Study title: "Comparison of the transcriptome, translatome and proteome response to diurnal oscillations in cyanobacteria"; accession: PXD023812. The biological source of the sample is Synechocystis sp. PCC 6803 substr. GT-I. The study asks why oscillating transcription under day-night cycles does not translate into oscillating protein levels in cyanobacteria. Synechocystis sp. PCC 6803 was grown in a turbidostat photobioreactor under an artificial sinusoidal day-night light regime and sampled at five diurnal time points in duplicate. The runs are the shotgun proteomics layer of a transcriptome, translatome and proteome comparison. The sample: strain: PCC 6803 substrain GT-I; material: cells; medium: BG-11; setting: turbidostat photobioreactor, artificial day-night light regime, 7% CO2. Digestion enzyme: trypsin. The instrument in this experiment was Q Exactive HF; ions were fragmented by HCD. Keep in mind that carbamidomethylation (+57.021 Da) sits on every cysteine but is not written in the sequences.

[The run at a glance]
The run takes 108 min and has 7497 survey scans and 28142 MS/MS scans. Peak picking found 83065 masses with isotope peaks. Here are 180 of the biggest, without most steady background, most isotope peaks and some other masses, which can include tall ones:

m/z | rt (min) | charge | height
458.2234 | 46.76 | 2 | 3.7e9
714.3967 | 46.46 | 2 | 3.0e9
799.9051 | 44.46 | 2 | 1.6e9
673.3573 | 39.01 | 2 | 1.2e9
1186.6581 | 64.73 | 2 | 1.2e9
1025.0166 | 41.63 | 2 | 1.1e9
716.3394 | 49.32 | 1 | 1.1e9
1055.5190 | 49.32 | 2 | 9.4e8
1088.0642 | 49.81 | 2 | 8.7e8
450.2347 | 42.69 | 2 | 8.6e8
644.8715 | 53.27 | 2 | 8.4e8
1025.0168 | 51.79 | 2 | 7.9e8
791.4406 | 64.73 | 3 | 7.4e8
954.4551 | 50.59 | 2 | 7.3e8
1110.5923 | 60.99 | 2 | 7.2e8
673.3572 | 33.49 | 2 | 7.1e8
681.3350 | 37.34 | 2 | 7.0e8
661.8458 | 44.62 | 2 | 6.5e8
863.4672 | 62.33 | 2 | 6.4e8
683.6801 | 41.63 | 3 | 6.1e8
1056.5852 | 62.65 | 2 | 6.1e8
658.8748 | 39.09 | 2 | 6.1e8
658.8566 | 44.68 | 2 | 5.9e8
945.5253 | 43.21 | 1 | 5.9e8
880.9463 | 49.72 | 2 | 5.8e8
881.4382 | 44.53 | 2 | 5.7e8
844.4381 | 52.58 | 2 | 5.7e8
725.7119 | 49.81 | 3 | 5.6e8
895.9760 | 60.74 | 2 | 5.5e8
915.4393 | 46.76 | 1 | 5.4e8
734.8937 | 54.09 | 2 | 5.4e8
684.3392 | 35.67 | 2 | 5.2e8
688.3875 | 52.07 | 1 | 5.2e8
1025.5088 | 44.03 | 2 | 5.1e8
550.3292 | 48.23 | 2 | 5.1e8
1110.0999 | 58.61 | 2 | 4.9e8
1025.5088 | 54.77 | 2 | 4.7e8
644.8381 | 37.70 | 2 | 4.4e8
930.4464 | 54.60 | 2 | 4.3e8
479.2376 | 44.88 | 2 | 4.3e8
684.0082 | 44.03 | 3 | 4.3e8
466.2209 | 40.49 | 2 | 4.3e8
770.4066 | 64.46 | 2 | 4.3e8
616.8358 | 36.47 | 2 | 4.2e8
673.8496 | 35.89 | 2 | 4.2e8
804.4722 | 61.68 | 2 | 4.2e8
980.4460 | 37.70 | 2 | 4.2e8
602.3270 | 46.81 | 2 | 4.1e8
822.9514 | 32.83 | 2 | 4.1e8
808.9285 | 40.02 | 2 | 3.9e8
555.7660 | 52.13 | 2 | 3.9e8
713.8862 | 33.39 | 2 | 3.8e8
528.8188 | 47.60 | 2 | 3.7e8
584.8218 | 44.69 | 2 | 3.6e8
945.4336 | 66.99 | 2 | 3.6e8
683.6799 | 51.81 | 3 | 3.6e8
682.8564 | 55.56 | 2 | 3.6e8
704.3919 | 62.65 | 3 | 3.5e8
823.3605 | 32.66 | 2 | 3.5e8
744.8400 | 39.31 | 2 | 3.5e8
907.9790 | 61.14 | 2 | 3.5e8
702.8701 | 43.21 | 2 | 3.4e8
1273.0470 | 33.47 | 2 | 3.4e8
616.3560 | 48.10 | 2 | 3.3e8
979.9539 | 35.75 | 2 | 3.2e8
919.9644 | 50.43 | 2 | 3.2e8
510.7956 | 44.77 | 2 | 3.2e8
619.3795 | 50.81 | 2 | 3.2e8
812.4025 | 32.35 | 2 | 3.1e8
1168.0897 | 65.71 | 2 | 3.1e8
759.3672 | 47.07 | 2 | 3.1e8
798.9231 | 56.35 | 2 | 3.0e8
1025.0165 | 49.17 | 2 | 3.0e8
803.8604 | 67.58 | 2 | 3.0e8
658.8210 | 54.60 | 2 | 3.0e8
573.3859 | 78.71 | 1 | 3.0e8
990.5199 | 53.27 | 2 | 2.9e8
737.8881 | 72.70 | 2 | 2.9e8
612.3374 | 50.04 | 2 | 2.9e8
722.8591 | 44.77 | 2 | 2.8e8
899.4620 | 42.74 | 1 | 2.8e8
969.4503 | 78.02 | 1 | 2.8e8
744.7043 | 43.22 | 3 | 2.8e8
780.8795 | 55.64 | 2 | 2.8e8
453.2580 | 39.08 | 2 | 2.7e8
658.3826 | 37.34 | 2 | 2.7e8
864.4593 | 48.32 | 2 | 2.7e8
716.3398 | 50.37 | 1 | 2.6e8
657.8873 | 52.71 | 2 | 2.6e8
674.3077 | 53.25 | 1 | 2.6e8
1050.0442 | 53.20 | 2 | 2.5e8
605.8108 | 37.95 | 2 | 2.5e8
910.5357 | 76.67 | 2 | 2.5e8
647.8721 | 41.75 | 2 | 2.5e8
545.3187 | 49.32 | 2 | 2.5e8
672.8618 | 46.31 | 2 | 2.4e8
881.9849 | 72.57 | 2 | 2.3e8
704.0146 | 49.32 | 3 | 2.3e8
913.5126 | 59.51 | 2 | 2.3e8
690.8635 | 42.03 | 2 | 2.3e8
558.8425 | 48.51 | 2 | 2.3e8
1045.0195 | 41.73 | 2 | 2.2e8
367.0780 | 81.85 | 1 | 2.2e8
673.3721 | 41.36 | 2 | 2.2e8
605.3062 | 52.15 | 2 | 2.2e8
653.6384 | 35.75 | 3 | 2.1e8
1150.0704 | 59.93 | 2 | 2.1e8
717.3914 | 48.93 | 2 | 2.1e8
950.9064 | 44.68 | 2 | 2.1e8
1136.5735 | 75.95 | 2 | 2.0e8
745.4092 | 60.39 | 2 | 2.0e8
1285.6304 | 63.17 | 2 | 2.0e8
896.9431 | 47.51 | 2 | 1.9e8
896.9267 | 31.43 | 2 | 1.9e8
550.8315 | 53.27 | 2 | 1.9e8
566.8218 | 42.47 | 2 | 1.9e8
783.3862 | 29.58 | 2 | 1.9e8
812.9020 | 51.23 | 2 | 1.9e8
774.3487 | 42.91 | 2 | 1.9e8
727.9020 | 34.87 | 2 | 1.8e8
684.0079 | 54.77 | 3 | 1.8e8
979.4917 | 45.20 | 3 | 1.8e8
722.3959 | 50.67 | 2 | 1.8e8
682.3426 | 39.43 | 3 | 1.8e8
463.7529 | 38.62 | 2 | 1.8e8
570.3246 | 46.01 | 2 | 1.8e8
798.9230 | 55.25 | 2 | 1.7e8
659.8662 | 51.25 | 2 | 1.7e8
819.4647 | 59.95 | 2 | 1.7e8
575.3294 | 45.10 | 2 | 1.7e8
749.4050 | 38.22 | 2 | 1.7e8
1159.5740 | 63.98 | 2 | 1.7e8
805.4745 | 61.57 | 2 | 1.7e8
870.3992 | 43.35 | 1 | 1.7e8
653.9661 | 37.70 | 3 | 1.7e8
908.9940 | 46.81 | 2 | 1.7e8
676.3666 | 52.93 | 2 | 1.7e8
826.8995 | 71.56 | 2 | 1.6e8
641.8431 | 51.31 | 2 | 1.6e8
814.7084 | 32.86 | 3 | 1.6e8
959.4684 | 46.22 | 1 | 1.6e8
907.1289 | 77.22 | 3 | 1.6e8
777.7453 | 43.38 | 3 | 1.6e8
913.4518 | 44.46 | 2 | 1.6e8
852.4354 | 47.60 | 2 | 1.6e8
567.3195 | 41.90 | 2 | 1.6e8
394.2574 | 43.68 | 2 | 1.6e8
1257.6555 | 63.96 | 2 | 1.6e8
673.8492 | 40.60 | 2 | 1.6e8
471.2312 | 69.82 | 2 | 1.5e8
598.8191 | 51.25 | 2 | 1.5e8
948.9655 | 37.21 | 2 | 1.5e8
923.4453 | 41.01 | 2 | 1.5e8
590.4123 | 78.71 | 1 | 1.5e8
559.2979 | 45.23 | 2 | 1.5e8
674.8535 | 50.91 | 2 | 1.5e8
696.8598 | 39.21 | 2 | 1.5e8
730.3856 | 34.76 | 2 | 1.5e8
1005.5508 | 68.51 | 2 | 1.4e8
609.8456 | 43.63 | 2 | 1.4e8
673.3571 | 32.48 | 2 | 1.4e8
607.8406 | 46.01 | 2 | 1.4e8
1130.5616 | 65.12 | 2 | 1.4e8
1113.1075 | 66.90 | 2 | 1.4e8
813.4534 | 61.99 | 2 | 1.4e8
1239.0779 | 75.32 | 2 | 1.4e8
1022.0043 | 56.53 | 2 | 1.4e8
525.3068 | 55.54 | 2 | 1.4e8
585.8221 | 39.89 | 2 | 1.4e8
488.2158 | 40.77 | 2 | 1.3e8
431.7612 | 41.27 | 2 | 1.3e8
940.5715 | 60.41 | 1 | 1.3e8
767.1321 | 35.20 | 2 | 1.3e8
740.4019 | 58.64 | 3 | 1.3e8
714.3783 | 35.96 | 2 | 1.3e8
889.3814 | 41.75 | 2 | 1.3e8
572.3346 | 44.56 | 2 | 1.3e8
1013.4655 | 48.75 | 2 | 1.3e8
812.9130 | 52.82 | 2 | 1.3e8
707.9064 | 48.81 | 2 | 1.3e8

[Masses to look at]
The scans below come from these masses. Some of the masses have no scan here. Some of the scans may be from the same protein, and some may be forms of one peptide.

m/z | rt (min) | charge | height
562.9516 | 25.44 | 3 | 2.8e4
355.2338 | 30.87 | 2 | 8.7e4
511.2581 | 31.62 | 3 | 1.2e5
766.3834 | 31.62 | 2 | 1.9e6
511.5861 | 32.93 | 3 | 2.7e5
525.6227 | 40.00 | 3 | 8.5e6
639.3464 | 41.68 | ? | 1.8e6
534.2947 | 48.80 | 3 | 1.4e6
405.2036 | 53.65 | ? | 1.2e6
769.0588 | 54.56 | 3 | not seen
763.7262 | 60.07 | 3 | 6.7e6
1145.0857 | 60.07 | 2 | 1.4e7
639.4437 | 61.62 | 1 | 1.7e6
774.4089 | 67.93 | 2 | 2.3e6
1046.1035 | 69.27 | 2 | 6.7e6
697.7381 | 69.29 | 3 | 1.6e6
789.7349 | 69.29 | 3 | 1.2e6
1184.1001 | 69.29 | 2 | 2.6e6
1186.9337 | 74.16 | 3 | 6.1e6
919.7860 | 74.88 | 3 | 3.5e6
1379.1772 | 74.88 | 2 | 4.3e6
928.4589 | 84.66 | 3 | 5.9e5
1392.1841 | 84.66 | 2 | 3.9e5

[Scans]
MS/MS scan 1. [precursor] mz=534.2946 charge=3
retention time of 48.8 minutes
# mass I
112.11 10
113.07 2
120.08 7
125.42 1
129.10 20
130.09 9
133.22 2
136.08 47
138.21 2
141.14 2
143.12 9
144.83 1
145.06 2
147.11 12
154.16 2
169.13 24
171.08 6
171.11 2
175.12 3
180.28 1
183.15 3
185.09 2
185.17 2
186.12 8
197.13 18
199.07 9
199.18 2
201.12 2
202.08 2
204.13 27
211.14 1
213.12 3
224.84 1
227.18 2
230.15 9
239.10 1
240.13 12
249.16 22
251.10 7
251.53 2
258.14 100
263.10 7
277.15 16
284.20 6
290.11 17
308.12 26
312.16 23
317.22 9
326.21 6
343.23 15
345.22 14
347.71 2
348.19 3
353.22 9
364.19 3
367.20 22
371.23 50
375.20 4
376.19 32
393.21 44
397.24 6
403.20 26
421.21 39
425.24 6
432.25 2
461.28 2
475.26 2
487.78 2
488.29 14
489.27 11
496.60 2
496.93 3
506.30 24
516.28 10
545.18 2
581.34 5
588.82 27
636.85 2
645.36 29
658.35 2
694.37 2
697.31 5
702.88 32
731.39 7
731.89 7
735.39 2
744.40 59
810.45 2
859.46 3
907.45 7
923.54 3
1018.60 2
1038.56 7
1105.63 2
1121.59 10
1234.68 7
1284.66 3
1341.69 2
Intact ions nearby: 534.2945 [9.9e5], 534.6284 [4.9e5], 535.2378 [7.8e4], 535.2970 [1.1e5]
Peak identities:
112.11 → a1
129.10 → y1-H2O
130.09 → y1-NH3
136.08 → Imm-Y
147.11 → y1
169.13 → a2
186.12 → y2-H2O
197.13 → b2
204.13 → y2
312.16 → b3
347.71 → b6++
367.20 → y3
397.24 → a4
425.24 → b4
588.82 → y10++
636.85 → y11-NH3++
645.36 → y11++
694.37 → y12-NH3++
697.31 → y6
702.88 → y12++
731.39 → y13++
731.89 → y13++ isotope
907.45 → y8
1018.60 → b9
1105.63 → b10
1234.68 → b11
Best candidate: [+26.0157]-LGDILRPLNSEYGK
Confidence in the match: 0.70
Source protein: Photosystem II reaction center protein H (psbH, P14835), if the peptide is right

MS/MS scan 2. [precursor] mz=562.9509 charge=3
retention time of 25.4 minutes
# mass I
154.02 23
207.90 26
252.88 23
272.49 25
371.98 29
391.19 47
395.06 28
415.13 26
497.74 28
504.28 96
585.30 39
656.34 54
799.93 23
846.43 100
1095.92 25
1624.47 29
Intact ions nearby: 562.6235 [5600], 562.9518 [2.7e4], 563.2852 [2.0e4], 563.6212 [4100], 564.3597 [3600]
Peak identities:
391.19 → y3
504.28 → y4
585.30 → b5
656.34 → b6
846.43 → y8
Best candidate: RIAEN[+0.9840]AGQN[+0.9840]GAVISER
Confidence in the match: 0.85
Source protein: Chaperonin GroEL 1 (groEL1, Q05972)

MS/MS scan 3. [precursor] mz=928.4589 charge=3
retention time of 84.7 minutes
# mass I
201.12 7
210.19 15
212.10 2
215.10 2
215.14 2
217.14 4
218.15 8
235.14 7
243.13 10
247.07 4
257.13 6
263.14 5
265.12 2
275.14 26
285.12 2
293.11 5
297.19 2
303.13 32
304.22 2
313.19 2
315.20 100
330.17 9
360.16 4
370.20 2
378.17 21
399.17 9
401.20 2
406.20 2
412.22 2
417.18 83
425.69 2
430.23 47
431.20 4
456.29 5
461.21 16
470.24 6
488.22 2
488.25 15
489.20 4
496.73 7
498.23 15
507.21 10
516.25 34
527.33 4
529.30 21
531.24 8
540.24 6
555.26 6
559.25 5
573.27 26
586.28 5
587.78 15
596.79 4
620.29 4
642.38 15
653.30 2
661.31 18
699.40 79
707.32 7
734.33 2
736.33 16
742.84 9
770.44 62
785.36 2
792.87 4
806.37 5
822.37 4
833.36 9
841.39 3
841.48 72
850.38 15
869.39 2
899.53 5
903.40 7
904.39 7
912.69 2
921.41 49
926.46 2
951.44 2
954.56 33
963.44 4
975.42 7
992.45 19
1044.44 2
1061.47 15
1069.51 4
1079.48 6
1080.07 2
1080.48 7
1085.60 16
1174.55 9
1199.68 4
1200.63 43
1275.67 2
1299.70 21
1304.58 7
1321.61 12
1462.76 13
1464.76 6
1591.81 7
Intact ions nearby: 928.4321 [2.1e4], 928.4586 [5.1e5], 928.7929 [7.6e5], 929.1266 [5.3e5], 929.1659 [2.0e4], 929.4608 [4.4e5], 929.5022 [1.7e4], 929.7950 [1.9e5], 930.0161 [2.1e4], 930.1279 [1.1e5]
Peak identities:
201.12 → y2-NH3
215.10 → VD internal
215.14 → LE-CO internal
218.15 → y2
235.14 → YV-CO internal
243.13 → LE internal
247.07 → DM internal
263.14 → YV internal
265.12 → EY-CO internal
275.14 → a2
285.12 → b2-H2O
293.11 → EY internal
297.19 → y3-H2O
303.13 → b2
313.19 → LAAG internal
315.20 → y3
330.17 → SLE internal
360.16 → DML internal
378.17 → YVD internal
399.17 → b3-H2O
401.20 → ASLE internal
406.20 → LEY internal
412.22 → y4-H2O
417.18 → b3
430.23 → y4
431.20 → DMLA internal
488.25 → a4
498.23 → b4-H2O
507.21 → EYVD internal
516.25 → b4
529.30 → y5
555.26 → b5-H2O
573.27 → b5
642.38 → y6
699.40 → y7
736.33 → b6
770.44 → y8
822.37 → a7
841.48 → y9
850.38 → b7
903.40 → b8-H2O
904.39 → b8-NH3
921.41 → b8
954.56 → y10
975.42 → b9-NH3
992.45 → b9
1061.47 → b10-H2O
1079.48 → b10
1080.48 → b10 isotope
1085.60 → y11
1174.55 → b11-H2O
1200.63 → y12
1299.70 → y13
1304.58 → b12-NH3
1321.61 → b12
1462.76 → y14
1591.81 → y15
Best candidate: [+26.0157]-EFNVGYNAASLEYVDMLAAGIVDPAK
Confidence in the match: 0.85
Source protein: Chaperonin GroEL 1 (groEL1, Q05972)

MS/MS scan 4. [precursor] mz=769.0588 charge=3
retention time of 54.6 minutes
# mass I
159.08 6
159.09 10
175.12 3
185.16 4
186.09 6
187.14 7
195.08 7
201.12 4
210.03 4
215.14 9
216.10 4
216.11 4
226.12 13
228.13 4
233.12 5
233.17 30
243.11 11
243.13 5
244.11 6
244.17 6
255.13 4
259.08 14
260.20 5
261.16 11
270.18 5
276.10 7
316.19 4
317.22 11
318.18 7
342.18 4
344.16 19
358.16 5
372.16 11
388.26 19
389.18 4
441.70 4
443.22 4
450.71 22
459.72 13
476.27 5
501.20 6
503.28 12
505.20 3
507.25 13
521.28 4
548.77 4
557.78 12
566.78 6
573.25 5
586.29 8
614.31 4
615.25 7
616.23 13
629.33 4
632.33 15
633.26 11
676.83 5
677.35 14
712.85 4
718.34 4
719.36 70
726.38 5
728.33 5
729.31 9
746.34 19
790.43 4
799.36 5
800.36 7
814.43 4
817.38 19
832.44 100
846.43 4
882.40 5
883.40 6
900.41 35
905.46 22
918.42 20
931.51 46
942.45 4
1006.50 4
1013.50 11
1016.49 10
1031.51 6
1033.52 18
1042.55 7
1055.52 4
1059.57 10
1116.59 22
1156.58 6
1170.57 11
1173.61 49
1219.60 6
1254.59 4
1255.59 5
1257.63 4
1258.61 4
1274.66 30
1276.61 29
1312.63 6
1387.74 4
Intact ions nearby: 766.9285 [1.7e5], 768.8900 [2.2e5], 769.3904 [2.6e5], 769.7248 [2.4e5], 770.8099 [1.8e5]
Peak identities:
159.08 → TG internal
186.09 → GQ internal
187.14 → TL-CO internal
201.12 → IS internal
215.14 → TL internal
216.10 → TGG internal
228.13 → QV internal
243.11 → GGQ internal
243.13 → LE internal
259.08 → b2-NH3
260.20 → y2
276.10 → b2
316.19 → TLT internal
317.22 → y3
342.18 → GGQV internal
344.16 → TGGQ internal
358.16 → LED internal
372.16 → b3-NH3
388.26 → y4
389.18 → b3
501.20 → b4-NH3
503.28 → y5
505.20 → M[+15.9949]LED internal
521.28 → y10-H2O++
614.31 → y6-H2O
615.25 → b5-H2O
616.23 → b5-NH3
629.33 → y13-NH3++
632.33 → y6
633.26 → b5
718.34 → a6
719.36 → y7
726.38 → y21+++
728.33 → b6-H2O
729.31 → b6-NH3
746.34 → b6
799.36 → b7-H2O
814.43 → y8-H2O
817.38 → b7
832.44 → y8
900.41 → b8-H2O
918.42 → b8
931.51 → y9
1013.50 → b9-H2O
1031.51 → b9
1042.55 → y10-NH3
1059.57 → y10
1116.59 → y11
1156.58 → y12-NH3
1173.61 → y12
1257.63 → y13-NH3
1274.66 → y13
1387.74 → y14
Best candidate: QM[+15.9949]LEDIATLTGGQVISEDAGLK
Confidence in the match: 0.99
Source protein: Chaperonin GroEL 1 (groEL1, Q05972)

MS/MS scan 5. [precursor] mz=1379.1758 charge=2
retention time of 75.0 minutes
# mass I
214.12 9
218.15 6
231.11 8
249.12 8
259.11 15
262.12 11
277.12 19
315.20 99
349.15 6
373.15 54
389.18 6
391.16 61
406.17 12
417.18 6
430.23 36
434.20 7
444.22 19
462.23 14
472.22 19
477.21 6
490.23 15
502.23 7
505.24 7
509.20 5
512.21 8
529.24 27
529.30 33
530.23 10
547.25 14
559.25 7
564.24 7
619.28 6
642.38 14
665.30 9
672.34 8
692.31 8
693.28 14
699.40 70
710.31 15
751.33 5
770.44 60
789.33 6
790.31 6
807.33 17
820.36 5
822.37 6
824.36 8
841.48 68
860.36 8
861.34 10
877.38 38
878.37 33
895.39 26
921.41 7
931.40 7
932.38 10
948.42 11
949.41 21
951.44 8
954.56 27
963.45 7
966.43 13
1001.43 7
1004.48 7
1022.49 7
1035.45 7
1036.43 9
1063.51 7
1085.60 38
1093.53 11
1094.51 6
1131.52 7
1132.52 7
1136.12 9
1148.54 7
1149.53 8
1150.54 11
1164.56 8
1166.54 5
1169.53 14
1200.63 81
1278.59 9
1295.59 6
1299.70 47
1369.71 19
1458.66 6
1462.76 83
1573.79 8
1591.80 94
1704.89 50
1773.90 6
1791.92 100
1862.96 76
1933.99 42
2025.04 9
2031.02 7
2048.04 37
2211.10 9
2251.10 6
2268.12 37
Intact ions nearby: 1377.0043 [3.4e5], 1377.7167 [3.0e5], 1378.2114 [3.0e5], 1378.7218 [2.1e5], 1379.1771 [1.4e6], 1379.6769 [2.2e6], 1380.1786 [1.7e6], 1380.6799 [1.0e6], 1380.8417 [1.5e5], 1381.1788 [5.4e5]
Relative to scan 3, the neutral mass is about 26.02 Da lighter. Shared peaks include scan 3's y8, y9, y10, y11, y12, y13, y14 and y15. Moved by the same mass: scan 3's b2 to 277.12, b3 to 391.16, b4 to 490.23, b5 to 547.25, b6 to 710.31.
Peak identities:
214.12 → NV internal
218.15 → y2
249.12 → a2
259.11 → b2-H2O
262.12 → FN internal
277.12 → b2
315.20 → y3
349.15 → YNA internal
373.15 → b3-H2O
391.16 → b3
406.17 → GYNA internal
430.23 → y4
434.20 → NVGY internal
462.23 → a4
472.22 → b4-H2O
490.23 → b4
509.20 → YVDM internal
529.24 → b5-H2O
529.30 → y5
530.23 → b5-NH3
547.25 → b5
642.38 → y6
692.31 → b6-H2O
693.28 → b6-NH3
699.40 → y7
710.31 → b6
770.44 → y8
807.33 → b7-NH3
824.36 → b7
841.48 → y9
877.38 → b8-H2O
878.37 → b8-NH3
895.39 → b8
948.42 → b9-H2O
949.41 → b9-NH3
954.56 → y10
966.43 → b9
1035.45 → b10-H2O
1036.43 → b10-NH3
1085.60 → y11
1148.54 → b11-H2O
1149.53 → b11-NH3
1150.54 → b11-NH3 isotope
1166.54 → b11
1200.63 → y12
1295.59 → b12
1299.70 → y13
1458.66 → b13
1462.76 → y14
1573.79 → y15-H2O
1591.80 → y15
1704.89 → y16
1773.90 → y17-H2O
1791.92 → y17
1862.96 → y18
1933.99 → y19
2031.02 → y20-NH3
2048.04 → y20
2211.10 → y21
2251.10 → y22-NH3
2268.12 → y22
Best candidate: EFNVGYNAASLEYVDMLAAGIVDPAK
Confidence in the match: 0.99
Source protein: Chaperonin GroEL 1 (groEL1, Q05972)

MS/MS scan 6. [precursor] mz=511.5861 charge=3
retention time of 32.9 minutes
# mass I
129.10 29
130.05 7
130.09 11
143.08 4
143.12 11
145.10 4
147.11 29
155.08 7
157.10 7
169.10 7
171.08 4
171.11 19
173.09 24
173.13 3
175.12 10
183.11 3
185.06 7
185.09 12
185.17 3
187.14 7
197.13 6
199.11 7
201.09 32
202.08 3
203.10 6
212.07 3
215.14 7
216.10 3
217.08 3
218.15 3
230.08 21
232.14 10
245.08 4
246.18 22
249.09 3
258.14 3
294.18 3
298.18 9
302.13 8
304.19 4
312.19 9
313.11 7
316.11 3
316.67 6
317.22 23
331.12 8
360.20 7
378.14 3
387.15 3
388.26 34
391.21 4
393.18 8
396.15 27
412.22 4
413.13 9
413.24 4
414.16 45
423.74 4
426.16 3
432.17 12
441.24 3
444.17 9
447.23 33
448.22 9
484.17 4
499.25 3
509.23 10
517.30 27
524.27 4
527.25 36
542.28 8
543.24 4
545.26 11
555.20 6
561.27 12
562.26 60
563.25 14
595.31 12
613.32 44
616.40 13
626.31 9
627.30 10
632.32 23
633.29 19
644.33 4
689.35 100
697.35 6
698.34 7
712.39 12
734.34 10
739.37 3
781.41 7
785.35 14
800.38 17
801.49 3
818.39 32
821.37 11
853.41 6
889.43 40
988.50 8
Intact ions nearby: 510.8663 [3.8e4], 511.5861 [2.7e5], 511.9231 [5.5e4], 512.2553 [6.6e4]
Peak identities:
129.10 → y1-H2O
130.09 → y1-NH3
143.08 → AA internal
143.12 → VA-CO internal
147.11 → y1
171.11 → VA internal
173.09 → AE-CO internal
185.09 → TT-H2O internal
187.14 → TI-CO internal
197.13 → TI-H2O internal
201.09 → AE internal
202.08 → a2
203.10 → TT internal
212.07 → b2-H2O
215.14 → TI internal
216.10 → NT internal
217.08 → N[+0.9840]E-CO internal
230.08 → b2
245.08 → N[+0.9840]E internal
246.18 → y2
313.11 → b3-H2O
316.11 → N[+0.9840]EA internal
316.67 → y6++
317.22 → y3
331.12 → b3
387.15 → N[+0.9840]EAA internal
388.26 → y4
413.24 → IVAE internal
414.16 → b4-H2O
432.17 → b4
517.30 → y5
527.25 → b5-H2O
545.26 → b5
626.31 → b6-H2O
627.30 → b6-NH3
632.32 → y6
644.33 → b6
689.35 → y7
697.35 → b7-H2O
698.34 → b7-NH3
800.38 → y8-H2O
818.39 → y8
889.43 → y9
988.50 → y10
Best candidate: DNTTIVAEGN[+0.9840]EAAVK
Confidence in the match: 0.99
Source protein: Chaperonin GroEL 1 (groEL1, Q05972)

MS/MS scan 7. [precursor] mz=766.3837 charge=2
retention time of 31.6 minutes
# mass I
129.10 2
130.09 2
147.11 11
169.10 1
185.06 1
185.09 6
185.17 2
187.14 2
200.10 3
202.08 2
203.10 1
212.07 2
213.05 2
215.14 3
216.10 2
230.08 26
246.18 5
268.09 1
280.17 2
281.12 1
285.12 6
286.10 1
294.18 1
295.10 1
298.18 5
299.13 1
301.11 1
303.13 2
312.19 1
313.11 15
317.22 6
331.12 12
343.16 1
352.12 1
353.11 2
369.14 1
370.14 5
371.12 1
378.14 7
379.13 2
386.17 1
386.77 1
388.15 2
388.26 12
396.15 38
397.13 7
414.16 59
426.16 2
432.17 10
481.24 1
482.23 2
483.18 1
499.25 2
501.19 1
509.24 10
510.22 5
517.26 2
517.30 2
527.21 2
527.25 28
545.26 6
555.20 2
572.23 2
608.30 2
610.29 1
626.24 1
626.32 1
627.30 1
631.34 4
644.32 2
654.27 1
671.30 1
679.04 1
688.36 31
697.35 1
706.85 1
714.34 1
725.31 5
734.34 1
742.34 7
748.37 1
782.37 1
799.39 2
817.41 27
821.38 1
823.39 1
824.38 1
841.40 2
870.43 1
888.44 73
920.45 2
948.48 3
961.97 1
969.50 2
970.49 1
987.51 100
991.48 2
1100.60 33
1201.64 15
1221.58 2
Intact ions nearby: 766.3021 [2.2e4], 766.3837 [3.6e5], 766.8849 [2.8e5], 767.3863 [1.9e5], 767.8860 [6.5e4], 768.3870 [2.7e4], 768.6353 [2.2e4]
Against scan 6, the neutral mass is about 0.98 Da lighter. Shared peaks include scan 6's b4, b5, b6, y1, y2, y3, y4 and y5. Shifted by that mass: that scan's y6 to 631.34, y7 to 688.36, y8 to 817.41, y9 to 888.44, y10 to 987.51.
Peak identities:
129.10 → y1-H2O
130.09 → y1-NH3
147.11 → y1
185.09 → TT-H2O internal
187.14 → TI-CO internal
202.08 → a2
203.10 → TT internal
212.07 → b2-H2O
213.05 → b2-NH3
215.14 → TI internal
216.10 → NT internal
230.08 → b2
246.18 → y2
301.11 → EGN internal
303.13 → a3
313.11 → b3-H2O
317.22 → y3
331.12 → b3
386.17 → NEAA internal
388.26 → y4
414.16 → b4-H2O
432.17 → b4
517.26 → a5
517.30 → y5
527.25 → b5-H2O
545.26 → b5
627.30 → b6-NH3
631.34 → y6
644.32 → b6
688.36 → y7
697.35 → b7-H2O
799.39 → y8-H2O
817.41 → y8
870.43 → y9-H2O
888.44 → y9
969.50 → y10-H2O
970.49 → y10-NH3
987.51 → y10
1100.60 → y11
1201.64 → y12
Best candidate: DNTTIVAEGNEAAVK
Confidence in the match: 0.99
Source protein: Chaperonin GroEL 1 (groEL1, Q05972)

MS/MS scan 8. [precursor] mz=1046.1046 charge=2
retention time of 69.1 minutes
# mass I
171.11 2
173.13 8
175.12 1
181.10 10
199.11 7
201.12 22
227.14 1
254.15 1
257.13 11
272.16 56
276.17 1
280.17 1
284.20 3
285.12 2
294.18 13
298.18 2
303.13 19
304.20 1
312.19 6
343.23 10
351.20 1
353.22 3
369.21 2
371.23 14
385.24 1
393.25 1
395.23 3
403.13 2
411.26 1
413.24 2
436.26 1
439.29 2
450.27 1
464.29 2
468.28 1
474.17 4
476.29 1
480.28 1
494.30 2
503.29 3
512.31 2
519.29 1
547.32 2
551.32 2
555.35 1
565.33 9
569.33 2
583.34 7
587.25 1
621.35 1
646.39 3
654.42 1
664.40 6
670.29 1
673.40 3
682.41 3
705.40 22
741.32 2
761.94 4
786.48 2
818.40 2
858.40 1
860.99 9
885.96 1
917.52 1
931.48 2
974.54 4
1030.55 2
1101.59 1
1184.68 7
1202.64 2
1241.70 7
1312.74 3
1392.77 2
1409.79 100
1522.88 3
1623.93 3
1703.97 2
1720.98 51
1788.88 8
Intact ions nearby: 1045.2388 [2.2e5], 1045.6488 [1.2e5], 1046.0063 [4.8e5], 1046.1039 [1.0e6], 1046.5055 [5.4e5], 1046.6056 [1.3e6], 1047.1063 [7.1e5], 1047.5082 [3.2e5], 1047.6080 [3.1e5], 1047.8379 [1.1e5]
Peak identities:
171.11 → VA internal
173.13 → a2
175.12 → y1
181.10 → PT-H2O internal
199.11 → PT internal
201.12 → b2
254.15 → b3-H2O
272.16 → b3
276.17 → y2
280.17 → VPT-H2O internal
284.20 → LGI internal
294.18 → PTI-H2O internal
298.18 → VPT internal
312.19 → PTI internal
343.23 → a4
353.22 → b4-H2O
369.21 → AVPT internal
371.23 → b4
411.26 → VPTI internal
436.26 → PAGPL internal
450.27 → b5-H2O
468.28 → b5
480.28 → PTIPA internal
503.29 → y4
551.32 → b6-H2O
569.33 → b6
621.35 → y12++
654.42 → a7
664.40 → b7-H2O
673.40 → y6
682.41 → b7
705.40 → y14++
761.94 → y15++
786.48 → y7
860.99 → y17++
917.52 → y8
974.54 → y9
1184.68 → y11
1241.70 → y12
1312.74 → y13
1392.77 → y14-NH3
1409.79 → y14
1522.88 → y15
1623.93 → y16
1703.97 → y17-NH3
1720.98 → y17
Best candidate: TVAVPTIPAGPLGMLGINITR
Confidence in the match: 0.99
Source protein: Sll0756 protein (sll0756, Q55623)

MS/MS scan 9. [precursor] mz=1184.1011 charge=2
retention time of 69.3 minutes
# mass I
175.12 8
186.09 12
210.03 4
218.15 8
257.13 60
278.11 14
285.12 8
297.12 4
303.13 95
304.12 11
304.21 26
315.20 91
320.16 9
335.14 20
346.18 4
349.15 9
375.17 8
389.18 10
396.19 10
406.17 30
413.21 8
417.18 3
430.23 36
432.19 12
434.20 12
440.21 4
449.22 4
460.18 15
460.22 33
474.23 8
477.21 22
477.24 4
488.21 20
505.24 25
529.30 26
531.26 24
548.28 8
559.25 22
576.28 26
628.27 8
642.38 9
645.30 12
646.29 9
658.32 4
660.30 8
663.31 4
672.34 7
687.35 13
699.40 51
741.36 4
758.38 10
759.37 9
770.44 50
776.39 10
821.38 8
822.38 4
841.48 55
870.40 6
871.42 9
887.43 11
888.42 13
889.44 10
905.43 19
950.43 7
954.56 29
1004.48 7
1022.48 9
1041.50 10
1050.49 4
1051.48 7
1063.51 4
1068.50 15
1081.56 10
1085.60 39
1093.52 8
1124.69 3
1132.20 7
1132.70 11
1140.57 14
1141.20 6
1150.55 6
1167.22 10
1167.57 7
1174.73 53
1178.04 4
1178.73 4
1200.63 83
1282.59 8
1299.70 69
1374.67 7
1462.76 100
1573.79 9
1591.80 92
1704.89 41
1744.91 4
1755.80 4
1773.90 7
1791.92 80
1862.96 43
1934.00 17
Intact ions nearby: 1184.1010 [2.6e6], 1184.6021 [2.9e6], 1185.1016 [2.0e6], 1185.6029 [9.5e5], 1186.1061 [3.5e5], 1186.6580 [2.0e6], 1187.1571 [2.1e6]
Compared with scan 5, this peptide measures about 390.15 Da lighter. The peaks in common include that scan's y12, y13, y14, y15, y16, y17, y18 and y19. Moved by the same mass: that scan's b6 to 320.16 (b3 here), b7 to 434.20 (b4 here), b8 to 505.24 (b5 here), b9 to 576.28 (b6 here), b11 to 776.39 (b8 here).
Peak identities:
186.09 → NA internal
218.15 → y2
278.11 → YN internal
315.20 → y3
320.16 → b3
335.14 → GYN internal
349.15 → YNA internal
406.17 → GYNA internal
417.18 → b4-NH3
430.23 → y4
434.20 → b4
477.24 → a5
488.21 → b5-NH3
505.24 → b5
529.30 → y5
548.28 → a6
559.25 → b6-NH3
576.28 → b6
642.38 → y6
645.30 → b7-H2O
646.29 → b7-NH3
663.31 → b7
699.40 → y7
758.38 → b8-H2O
759.37 → b8-NH3
770.44 → y8
776.39 → b8
841.48 → y9
888.42 → b9-NH3
905.43 → b9
954.56 → y10
1050.49 → b10-H2O
1068.50 → b10
1085.60 → y11
1150.55 → b11-NH3
1167.57 → b11
1200.63 → y12
1282.59 → b12
1299.70 → y13
1462.76 → y14
1573.79 → y15-H2O
1591.80 → y15
1704.89 → y16
1773.90 → y17-H2O
1791.92 → y17
1862.96 → y18
1934.00 → y19
Best candidate: VGYNAASLEYVDMLAAGIVDPAK
Confidence in the match: 0.99
Source protein: Chaperonin GroEL 1 (groEL1, Q05972)

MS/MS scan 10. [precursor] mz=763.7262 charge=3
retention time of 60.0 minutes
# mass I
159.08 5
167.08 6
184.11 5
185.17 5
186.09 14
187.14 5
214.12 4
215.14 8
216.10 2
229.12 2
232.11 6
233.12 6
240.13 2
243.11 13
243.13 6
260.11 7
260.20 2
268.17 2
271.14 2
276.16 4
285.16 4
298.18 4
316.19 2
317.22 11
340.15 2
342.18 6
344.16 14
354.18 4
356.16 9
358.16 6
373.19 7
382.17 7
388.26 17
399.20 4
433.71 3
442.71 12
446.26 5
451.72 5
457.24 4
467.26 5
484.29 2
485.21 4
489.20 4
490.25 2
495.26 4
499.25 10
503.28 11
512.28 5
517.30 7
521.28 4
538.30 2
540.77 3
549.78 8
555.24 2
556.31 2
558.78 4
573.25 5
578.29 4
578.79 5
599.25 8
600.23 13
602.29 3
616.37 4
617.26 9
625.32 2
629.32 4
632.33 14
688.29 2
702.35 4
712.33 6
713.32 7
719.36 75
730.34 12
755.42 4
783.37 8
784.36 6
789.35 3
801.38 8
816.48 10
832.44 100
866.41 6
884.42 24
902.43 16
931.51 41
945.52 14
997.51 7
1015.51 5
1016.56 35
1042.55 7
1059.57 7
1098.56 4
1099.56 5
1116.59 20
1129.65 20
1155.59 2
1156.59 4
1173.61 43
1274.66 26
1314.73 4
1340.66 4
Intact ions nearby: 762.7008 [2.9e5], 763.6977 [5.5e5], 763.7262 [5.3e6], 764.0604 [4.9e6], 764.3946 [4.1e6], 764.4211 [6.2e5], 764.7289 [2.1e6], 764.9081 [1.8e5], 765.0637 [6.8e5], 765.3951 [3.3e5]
Compared with scan 4, this peptide measures about 16.00 Da lighter. The peaks in common include scan 4's y6, y7, y8, y9, y10, y11, y12 and y13. Shifted by that mass: scan 4's b2 to 260.11, b3 to 373.19, b5 to 617.26, b6 to 730.34, b7 to 801.38.
Peak identities:
159.08 → TG internal
186.09 → GQ internal
187.14 → TL-CO internal
215.14 → TL internal
216.10 → TGG internal
229.12 → DI internal
232.11 → a2
243.11 → GGQ internal
243.13 → LE internal
260.11 → b2
260.20 → y2
285.16 → GQV internal
298.18 → TLT-H2O internal
316.19 → TLT internal
317.22 → y3
340.15 → LED-H2O internal
342.18 → GGQV internal
344.16 → TGGQ internal
356.16 → b3-NH3
358.16 → LED internal
373.19 → b3
388.26 → y4
485.21 → b4-NH3
489.20 → MLED internal
503.28 → y5
521.28 → y10-H2O++
578.79 → y12-NH3++
599.25 → b5-H2O
600.23 → b5-NH3
617.26 → b5
629.32 → y13-NH3++
632.33 → y6
702.35 → a6
712.33 → b6-H2O
713.32 → b6-NH3
719.36 → y7
730.34 → b6
783.37 → b7-H2O
801.38 → b7
832.44 → y8
884.42 → b8-H2O
902.43 → b8
931.51 → y9
997.51 → b9-H2O
1015.51 → b9
1042.55 → y10-NH3
1059.57 → y10
1098.56 → b10-H2O
1099.56 → y11-NH3
1116.59 → y11
1156.59 → y12-NH3
1173.61 → y12
1274.66 → y13
1340.66 → b13-H2O
Best candidate: QMLEDIATLTGGQVISEDAGLK
Confidence in the match: 0.99
Source protein: Chaperonin GroEL 1 (groEL1, Q05972)

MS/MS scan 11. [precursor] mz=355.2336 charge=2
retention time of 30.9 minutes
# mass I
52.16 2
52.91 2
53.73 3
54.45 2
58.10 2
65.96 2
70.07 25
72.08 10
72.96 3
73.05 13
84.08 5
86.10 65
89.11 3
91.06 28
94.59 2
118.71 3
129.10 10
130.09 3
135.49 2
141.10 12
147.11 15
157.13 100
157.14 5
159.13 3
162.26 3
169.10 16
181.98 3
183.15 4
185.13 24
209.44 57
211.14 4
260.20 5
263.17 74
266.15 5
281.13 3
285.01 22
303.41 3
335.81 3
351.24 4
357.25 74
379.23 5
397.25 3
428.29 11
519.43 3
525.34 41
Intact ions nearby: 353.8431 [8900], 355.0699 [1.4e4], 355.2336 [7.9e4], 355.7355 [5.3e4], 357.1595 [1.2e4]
Peak identities:
70.07 → Imm-P
84.08 → Imm-K-NH3
86.10 → Imm-L/I
129.10 → y1-H2O
130.09 → y1-NH3
141.10 → PA-CO internal
147.11 → y1
157.13 → a2
169.10 → PA internal
183.15 → LP-CO internal
185.13 → b2
211.14 → LP internal
260.20 → y2
263.17 → y5++
266.15 → PAP internal
357.25 → y3
379.23 → LPAP internal
428.29 → y4
525.34 → y5
Best candidate: ALPAPLK
Confidence in the match: 0.99
Source protein: Chaperonin GroEL 1 (groEL1, Q05972)

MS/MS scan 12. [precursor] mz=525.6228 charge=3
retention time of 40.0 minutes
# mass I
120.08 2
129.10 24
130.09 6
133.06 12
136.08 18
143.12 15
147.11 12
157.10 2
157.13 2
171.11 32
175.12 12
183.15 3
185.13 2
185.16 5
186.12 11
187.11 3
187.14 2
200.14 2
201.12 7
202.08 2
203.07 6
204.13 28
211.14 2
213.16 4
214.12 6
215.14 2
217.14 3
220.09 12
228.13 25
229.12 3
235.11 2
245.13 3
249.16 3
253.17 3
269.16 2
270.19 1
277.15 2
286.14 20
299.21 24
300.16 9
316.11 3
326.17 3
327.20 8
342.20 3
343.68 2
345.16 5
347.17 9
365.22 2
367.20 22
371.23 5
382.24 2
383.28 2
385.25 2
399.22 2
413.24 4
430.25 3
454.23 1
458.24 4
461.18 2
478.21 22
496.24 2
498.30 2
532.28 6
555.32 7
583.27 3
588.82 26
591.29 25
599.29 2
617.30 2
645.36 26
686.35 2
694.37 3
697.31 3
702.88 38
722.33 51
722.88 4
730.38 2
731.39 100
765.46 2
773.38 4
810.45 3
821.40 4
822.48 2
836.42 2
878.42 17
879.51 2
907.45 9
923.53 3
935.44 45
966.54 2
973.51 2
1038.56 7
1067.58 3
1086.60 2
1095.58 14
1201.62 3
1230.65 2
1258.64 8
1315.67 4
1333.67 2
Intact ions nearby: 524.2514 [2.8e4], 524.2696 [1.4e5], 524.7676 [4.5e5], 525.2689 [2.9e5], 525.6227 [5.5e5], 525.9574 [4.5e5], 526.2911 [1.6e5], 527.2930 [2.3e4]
Peak identities:
129.10 → y1-H2O
130.09 → y1-NH3
136.08 → Imm-Y
143.12 → a2
147.11 → y1
171.11 → b2
183.15 → PL-CO internal
186.12 → y2-H2O
187.11 → y2-NH3
201.12 → DI-CO internal
202.08 → NS internal
204.13 → y2
211.14 → PL internal
229.12 → DI internal
270.19 → LR internal
286.14 → b3
342.20 → DIL internal
367.20 → y3
371.23 → a4
383.28 → ILR internal
399.22 → b4
454.23 → y8++
496.24 → y4
498.30 → DILR internal
532.28 → y9++
583.27 → y5
588.82 → y10++
645.36 → y11++
694.37 → y12-NH3++
702.88 → y12++
722.88 → y13-NH3++
731.39 → y13++
765.46 → b7
907.45 → y8
Best candidate: LGDILRPLNSEYGK
Confidence in the match: 0.99
Source protein: Photosystem II reaction center protein H (psbH, P14835)
Probable second peptide in the scan: IGGVMIMGDR, charge 2, m/z 524.77; its peaks: y1 175.12, b3 228.13, b4 327.20, y3 347.17, b5 458.24, y4 478.21, y5 591.29, y6 722.33, y7 821.40, y8 878.42, y9 935.44

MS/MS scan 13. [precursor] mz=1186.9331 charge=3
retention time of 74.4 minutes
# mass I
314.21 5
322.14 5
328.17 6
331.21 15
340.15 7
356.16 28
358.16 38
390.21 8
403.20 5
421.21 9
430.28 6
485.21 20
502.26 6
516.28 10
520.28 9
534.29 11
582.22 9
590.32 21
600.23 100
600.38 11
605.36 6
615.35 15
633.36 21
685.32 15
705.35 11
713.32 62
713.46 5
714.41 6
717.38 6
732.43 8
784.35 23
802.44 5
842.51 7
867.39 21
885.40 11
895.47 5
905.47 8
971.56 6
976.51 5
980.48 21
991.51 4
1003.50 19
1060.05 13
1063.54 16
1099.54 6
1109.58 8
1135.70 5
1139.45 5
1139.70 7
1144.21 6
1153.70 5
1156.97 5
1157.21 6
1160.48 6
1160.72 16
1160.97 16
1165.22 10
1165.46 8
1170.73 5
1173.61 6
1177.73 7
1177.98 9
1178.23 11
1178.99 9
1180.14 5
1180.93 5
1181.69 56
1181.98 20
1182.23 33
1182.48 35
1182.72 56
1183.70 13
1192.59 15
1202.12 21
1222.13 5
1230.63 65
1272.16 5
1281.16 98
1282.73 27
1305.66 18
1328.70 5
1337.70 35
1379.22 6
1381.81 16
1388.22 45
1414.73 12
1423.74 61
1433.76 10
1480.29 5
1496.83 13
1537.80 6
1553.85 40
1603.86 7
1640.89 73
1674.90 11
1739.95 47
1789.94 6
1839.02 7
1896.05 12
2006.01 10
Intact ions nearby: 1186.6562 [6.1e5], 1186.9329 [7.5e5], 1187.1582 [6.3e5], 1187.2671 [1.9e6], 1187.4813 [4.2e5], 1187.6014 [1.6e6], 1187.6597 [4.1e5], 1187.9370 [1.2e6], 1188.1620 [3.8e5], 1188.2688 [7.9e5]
Peak identities:
328.17 → a3
340.15 → LED-H2O internal
356.16 → b3
358.16 → LED internal
390.21 → y4
485.21 → b4
582.22 → b5-H2O
590.32 → y6
600.23 → b5
685.32 → a6
705.35 → y7
713.32 → b6
717.38 → y14++
784.35 → b7
867.39 → b8-H2O
885.40 → b8
895.47 → y18++
905.47 → y9
976.51 → y10
980.48 → b9-H2O
1003.50 → y20++
1060.05 → y21++
1063.54 → y11
1099.54 → b10
1109.58 → y22++
1173.61 → y23++
1180.93 → prec-H2O+++
1192.59 → y12
1202.12 → y24++
1222.13 → y25-NH3++
1230.63 → y25++
1272.16 → y26-H2O++
1281.16 → y26++
1305.66 → y13
1328.70 → y27-H2O++
1337.70 → y27++
1379.22 → y28-H2O++
1388.22 → y28++
1414.73 → y29-H2O++
1423.74 → y29++
1433.76 → y14
1480.29 → y30++
1537.80 → y31++
1603.86 → y16
1674.90 → y17
1789.94 → y18
2006.01 → y20
Best candidate: [-17.0265]-QMLEDIATLTGGQVISEDAGLKLESATVDSLGSAR
Confidence in the match: 0.99
Source protein: Chaperonin GroEL 1 (groEL1, Q05972)

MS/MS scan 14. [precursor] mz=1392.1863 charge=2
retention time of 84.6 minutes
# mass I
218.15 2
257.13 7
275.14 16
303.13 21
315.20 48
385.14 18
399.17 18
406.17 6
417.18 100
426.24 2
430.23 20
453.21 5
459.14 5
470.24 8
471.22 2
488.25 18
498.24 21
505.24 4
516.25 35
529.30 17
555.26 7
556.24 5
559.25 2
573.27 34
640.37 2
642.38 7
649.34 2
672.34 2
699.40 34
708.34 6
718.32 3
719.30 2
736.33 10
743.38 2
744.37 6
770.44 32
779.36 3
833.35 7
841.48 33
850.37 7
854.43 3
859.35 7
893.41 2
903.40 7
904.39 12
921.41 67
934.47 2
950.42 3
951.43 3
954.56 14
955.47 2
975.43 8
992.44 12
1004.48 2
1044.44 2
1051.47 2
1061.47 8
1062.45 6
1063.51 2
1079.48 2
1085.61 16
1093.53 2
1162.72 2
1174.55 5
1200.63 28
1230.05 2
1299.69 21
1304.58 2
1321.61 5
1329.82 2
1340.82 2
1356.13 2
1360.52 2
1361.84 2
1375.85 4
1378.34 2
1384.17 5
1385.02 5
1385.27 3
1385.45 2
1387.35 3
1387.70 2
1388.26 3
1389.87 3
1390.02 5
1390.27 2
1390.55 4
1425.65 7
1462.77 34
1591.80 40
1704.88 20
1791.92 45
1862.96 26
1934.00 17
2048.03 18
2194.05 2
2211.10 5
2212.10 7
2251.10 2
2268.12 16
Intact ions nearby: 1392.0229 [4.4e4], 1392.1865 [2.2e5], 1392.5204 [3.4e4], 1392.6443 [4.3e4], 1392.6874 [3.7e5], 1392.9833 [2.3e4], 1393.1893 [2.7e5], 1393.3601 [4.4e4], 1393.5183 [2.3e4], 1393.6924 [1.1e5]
Same neutral mass as scan 3, at another charge and at about the same time. The peaks in common include scan 3's y8, y9, y10, y11, y12, y13, y14 and y15.
Peak identities:
218.15 → y2
275.14 → a2
303.13 → b2
315.20 → y3
399.17 → b3-H2O
406.17 → GYNA internal
417.18 → b3
430.23 → y4
488.25 → a4
498.24 → b4-H2O
516.25 → b4
529.30 → y5
555.26 → b5-H2O
556.24 → b5-NH3
573.27 → b5
642.38 → y6
699.40 → y7
708.34 → a6
718.32 → b6-H2O
719.30 → b6-NH3
736.33 → b6
770.44 → y8
833.35 → b7-NH3
841.48 → y9
850.37 → b7
903.40 → b8-H2O
904.39 → b8-NH3
921.41 → b8
954.56 → y10
975.43 → b9-NH3
992.44 → b9
1061.47 → b10-H2O
1062.45 → b10-NH3
1079.48 → b10
1085.61 → y11
1174.55 → b11-H2O
1200.63 → y12
1299.69 → y13
1304.58 → b12-NH3
1321.61 → b12
1462.77 → y14
1591.80 → y15
1704.88 → y16
1791.92 → y17
1862.96 → y18
1934.00 → y19
2048.03 → y20
2211.10 → y21
2212.10 → y21 isotope
2251.10 → y22-NH3
2268.12 → y22
Best candidate: [+26.0157]-EFNVGYNAASLEYVDMLAAGIVDPAK
Confidence in the match: 0.90
Source protein: Chaperonin GroEL 1 (groEL1, Q05972)

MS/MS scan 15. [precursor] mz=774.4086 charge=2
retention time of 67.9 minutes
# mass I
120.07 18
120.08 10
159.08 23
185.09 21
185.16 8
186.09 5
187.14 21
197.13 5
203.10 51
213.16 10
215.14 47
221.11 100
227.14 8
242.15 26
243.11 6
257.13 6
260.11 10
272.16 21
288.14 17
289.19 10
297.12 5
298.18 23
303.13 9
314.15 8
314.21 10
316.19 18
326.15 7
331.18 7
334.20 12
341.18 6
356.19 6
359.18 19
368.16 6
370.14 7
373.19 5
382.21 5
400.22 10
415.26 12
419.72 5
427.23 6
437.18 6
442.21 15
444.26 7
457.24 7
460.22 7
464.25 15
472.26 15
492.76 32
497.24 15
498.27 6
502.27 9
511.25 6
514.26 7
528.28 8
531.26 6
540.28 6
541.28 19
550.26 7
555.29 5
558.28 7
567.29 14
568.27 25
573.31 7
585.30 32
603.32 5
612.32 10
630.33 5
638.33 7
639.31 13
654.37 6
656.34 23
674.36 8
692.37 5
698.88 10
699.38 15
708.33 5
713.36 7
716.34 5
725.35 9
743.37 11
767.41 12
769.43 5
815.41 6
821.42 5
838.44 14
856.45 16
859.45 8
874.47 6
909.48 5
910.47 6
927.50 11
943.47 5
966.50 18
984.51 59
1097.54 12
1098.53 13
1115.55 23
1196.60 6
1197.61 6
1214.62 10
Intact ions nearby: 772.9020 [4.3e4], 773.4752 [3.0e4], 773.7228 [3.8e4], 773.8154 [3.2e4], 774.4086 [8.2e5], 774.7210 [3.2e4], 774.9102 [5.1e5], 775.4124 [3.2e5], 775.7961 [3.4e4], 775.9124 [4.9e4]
Peak identities:
120.07 → y1
159.08 → b2
185.16 → VL-CO internal
186.09 → NA internal
187.14 → LT-CO internal
197.13 → LT-H2O internal
203.10 → y2-H2O
213.16 → VL internal
215.14 → LT internal
221.11 → y2
242.15 → LQ internal
243.11 → QN internal
257.13 → NAA internal
260.11 → AGM internal
272.16 → b3
288.14 → GMV internal
314.15 → QNA internal
314.21 → VLT internal
316.19 → y3-H2O
334.20 → y3
356.19 → LQN internal
359.18 → AGMV internal
373.19 → IAGM internal
382.21 → b4-H2O
400.22 → b4
415.26 → y4-H2O
427.23 → ALQN internal
497.24 → b5-NH3
514.26 → b5
567.29 → b6-H2O
568.27 → b6-NH3
585.30 → b6
603.32 → y6-H2O
638.33 → b7-H2O
639.31 → b7-NH3
656.34 → b7
674.36 → y7-H2O
692.37 → y7
725.35 → b8-H2O
743.37 → b8
838.44 → b9-H2O
856.45 → b9
874.47 → y9-H2O
909.48 → b10-H2O
910.47 → b10-NH3
966.50 → b11-H2O
984.51 → b11
1097.54 → b12-H2O
1098.53 → b12-NH3
1115.55 → b12
1196.60 → b13-H2O
1197.61 → b13-H2O isotope
1214.62 → b13
Best candidate: SALQNAASIAGMVLTT
Confidence in the match: 0.99
Source protein: Chaperonin GroEL 1 (groEL1, Q05972) (or a close relative)

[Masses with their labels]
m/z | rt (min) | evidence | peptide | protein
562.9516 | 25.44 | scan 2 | RIAEN[+0.9840]AGQN[+0.9840]GAVISER | groEL1
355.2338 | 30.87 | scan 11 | ALPAPLK | groEL1
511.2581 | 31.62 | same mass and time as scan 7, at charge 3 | DNTTIVAEGNEAAVK | groEL1
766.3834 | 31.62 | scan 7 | DNTTIVAEGNEAAVK | groEL1
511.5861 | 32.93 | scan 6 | DNTTIVAEGN[+0.9840]EAAVK | groEL1
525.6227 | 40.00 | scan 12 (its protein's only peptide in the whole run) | LGDILRPLNSEYGK | psbH (rests on one peptide)
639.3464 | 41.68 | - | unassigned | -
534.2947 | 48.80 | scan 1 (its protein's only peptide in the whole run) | [+26.0157]-LGDILRPLNSEYGK (uncertain) | psbH, if the peptide is right (rests on one peptide)
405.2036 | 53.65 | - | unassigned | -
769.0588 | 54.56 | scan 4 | QM[+15.9949]LEDIATLTGGQVISEDAGLK | groEL1
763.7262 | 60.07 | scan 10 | QMLEDIATLTGGQVISEDAGLK | groEL1
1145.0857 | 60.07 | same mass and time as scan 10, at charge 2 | QMLEDIATLTGGQVISEDAGLK | groEL1
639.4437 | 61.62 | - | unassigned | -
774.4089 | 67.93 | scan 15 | SALQNAASIAGMVLTT | groEL1 (or a close relative)
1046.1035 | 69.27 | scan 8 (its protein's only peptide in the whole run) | TVAVPTIPAGPLGMLGINITR | Sll0756 protein (Q55623) (rests on one peptide)
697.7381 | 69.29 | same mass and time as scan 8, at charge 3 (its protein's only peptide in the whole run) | TVAVPTIPAGPLGMLGINITR | Sll0756 protein (Q55623) (rests on one peptide)
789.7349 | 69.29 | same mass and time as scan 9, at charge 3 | VGYNAASLEYVDMLAAGIVDPAK | groEL1
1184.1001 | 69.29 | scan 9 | VGYNAASLEYVDMLAAGIVDPAK | groEL1
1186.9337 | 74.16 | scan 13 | [-17.0265]-QMLEDIATLTGGQVISEDAGLKLESATVDSLGSAR | groEL1
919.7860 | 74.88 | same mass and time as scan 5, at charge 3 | EFNVGYNAASLEYVDMLAAGIVDPAK | groEL1
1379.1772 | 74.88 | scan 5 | EFNVGYNAASLEYVDMLAAGIVDPAK | groEL1
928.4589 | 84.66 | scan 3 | [+26.0157]-EFNVGYNAASLEYVDMLAAGIVDPAK | groEL1
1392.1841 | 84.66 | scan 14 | [+26.0157]-EFNVGYNAASLEYVDMLAAGIVDPAK | groEL1

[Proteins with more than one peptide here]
- Scans 2, 3, 4, 5, 6, 7, 9, 10, 11, 13, 14 and 15: 8 peptides of Chaperonin GroEL 1 (groEL1, Q05972). These scans cover residues 286-320, 327-341, 446-468, 473-498 and 502-517 of its 541 residues. 1 of the peptides could also come from a close relative.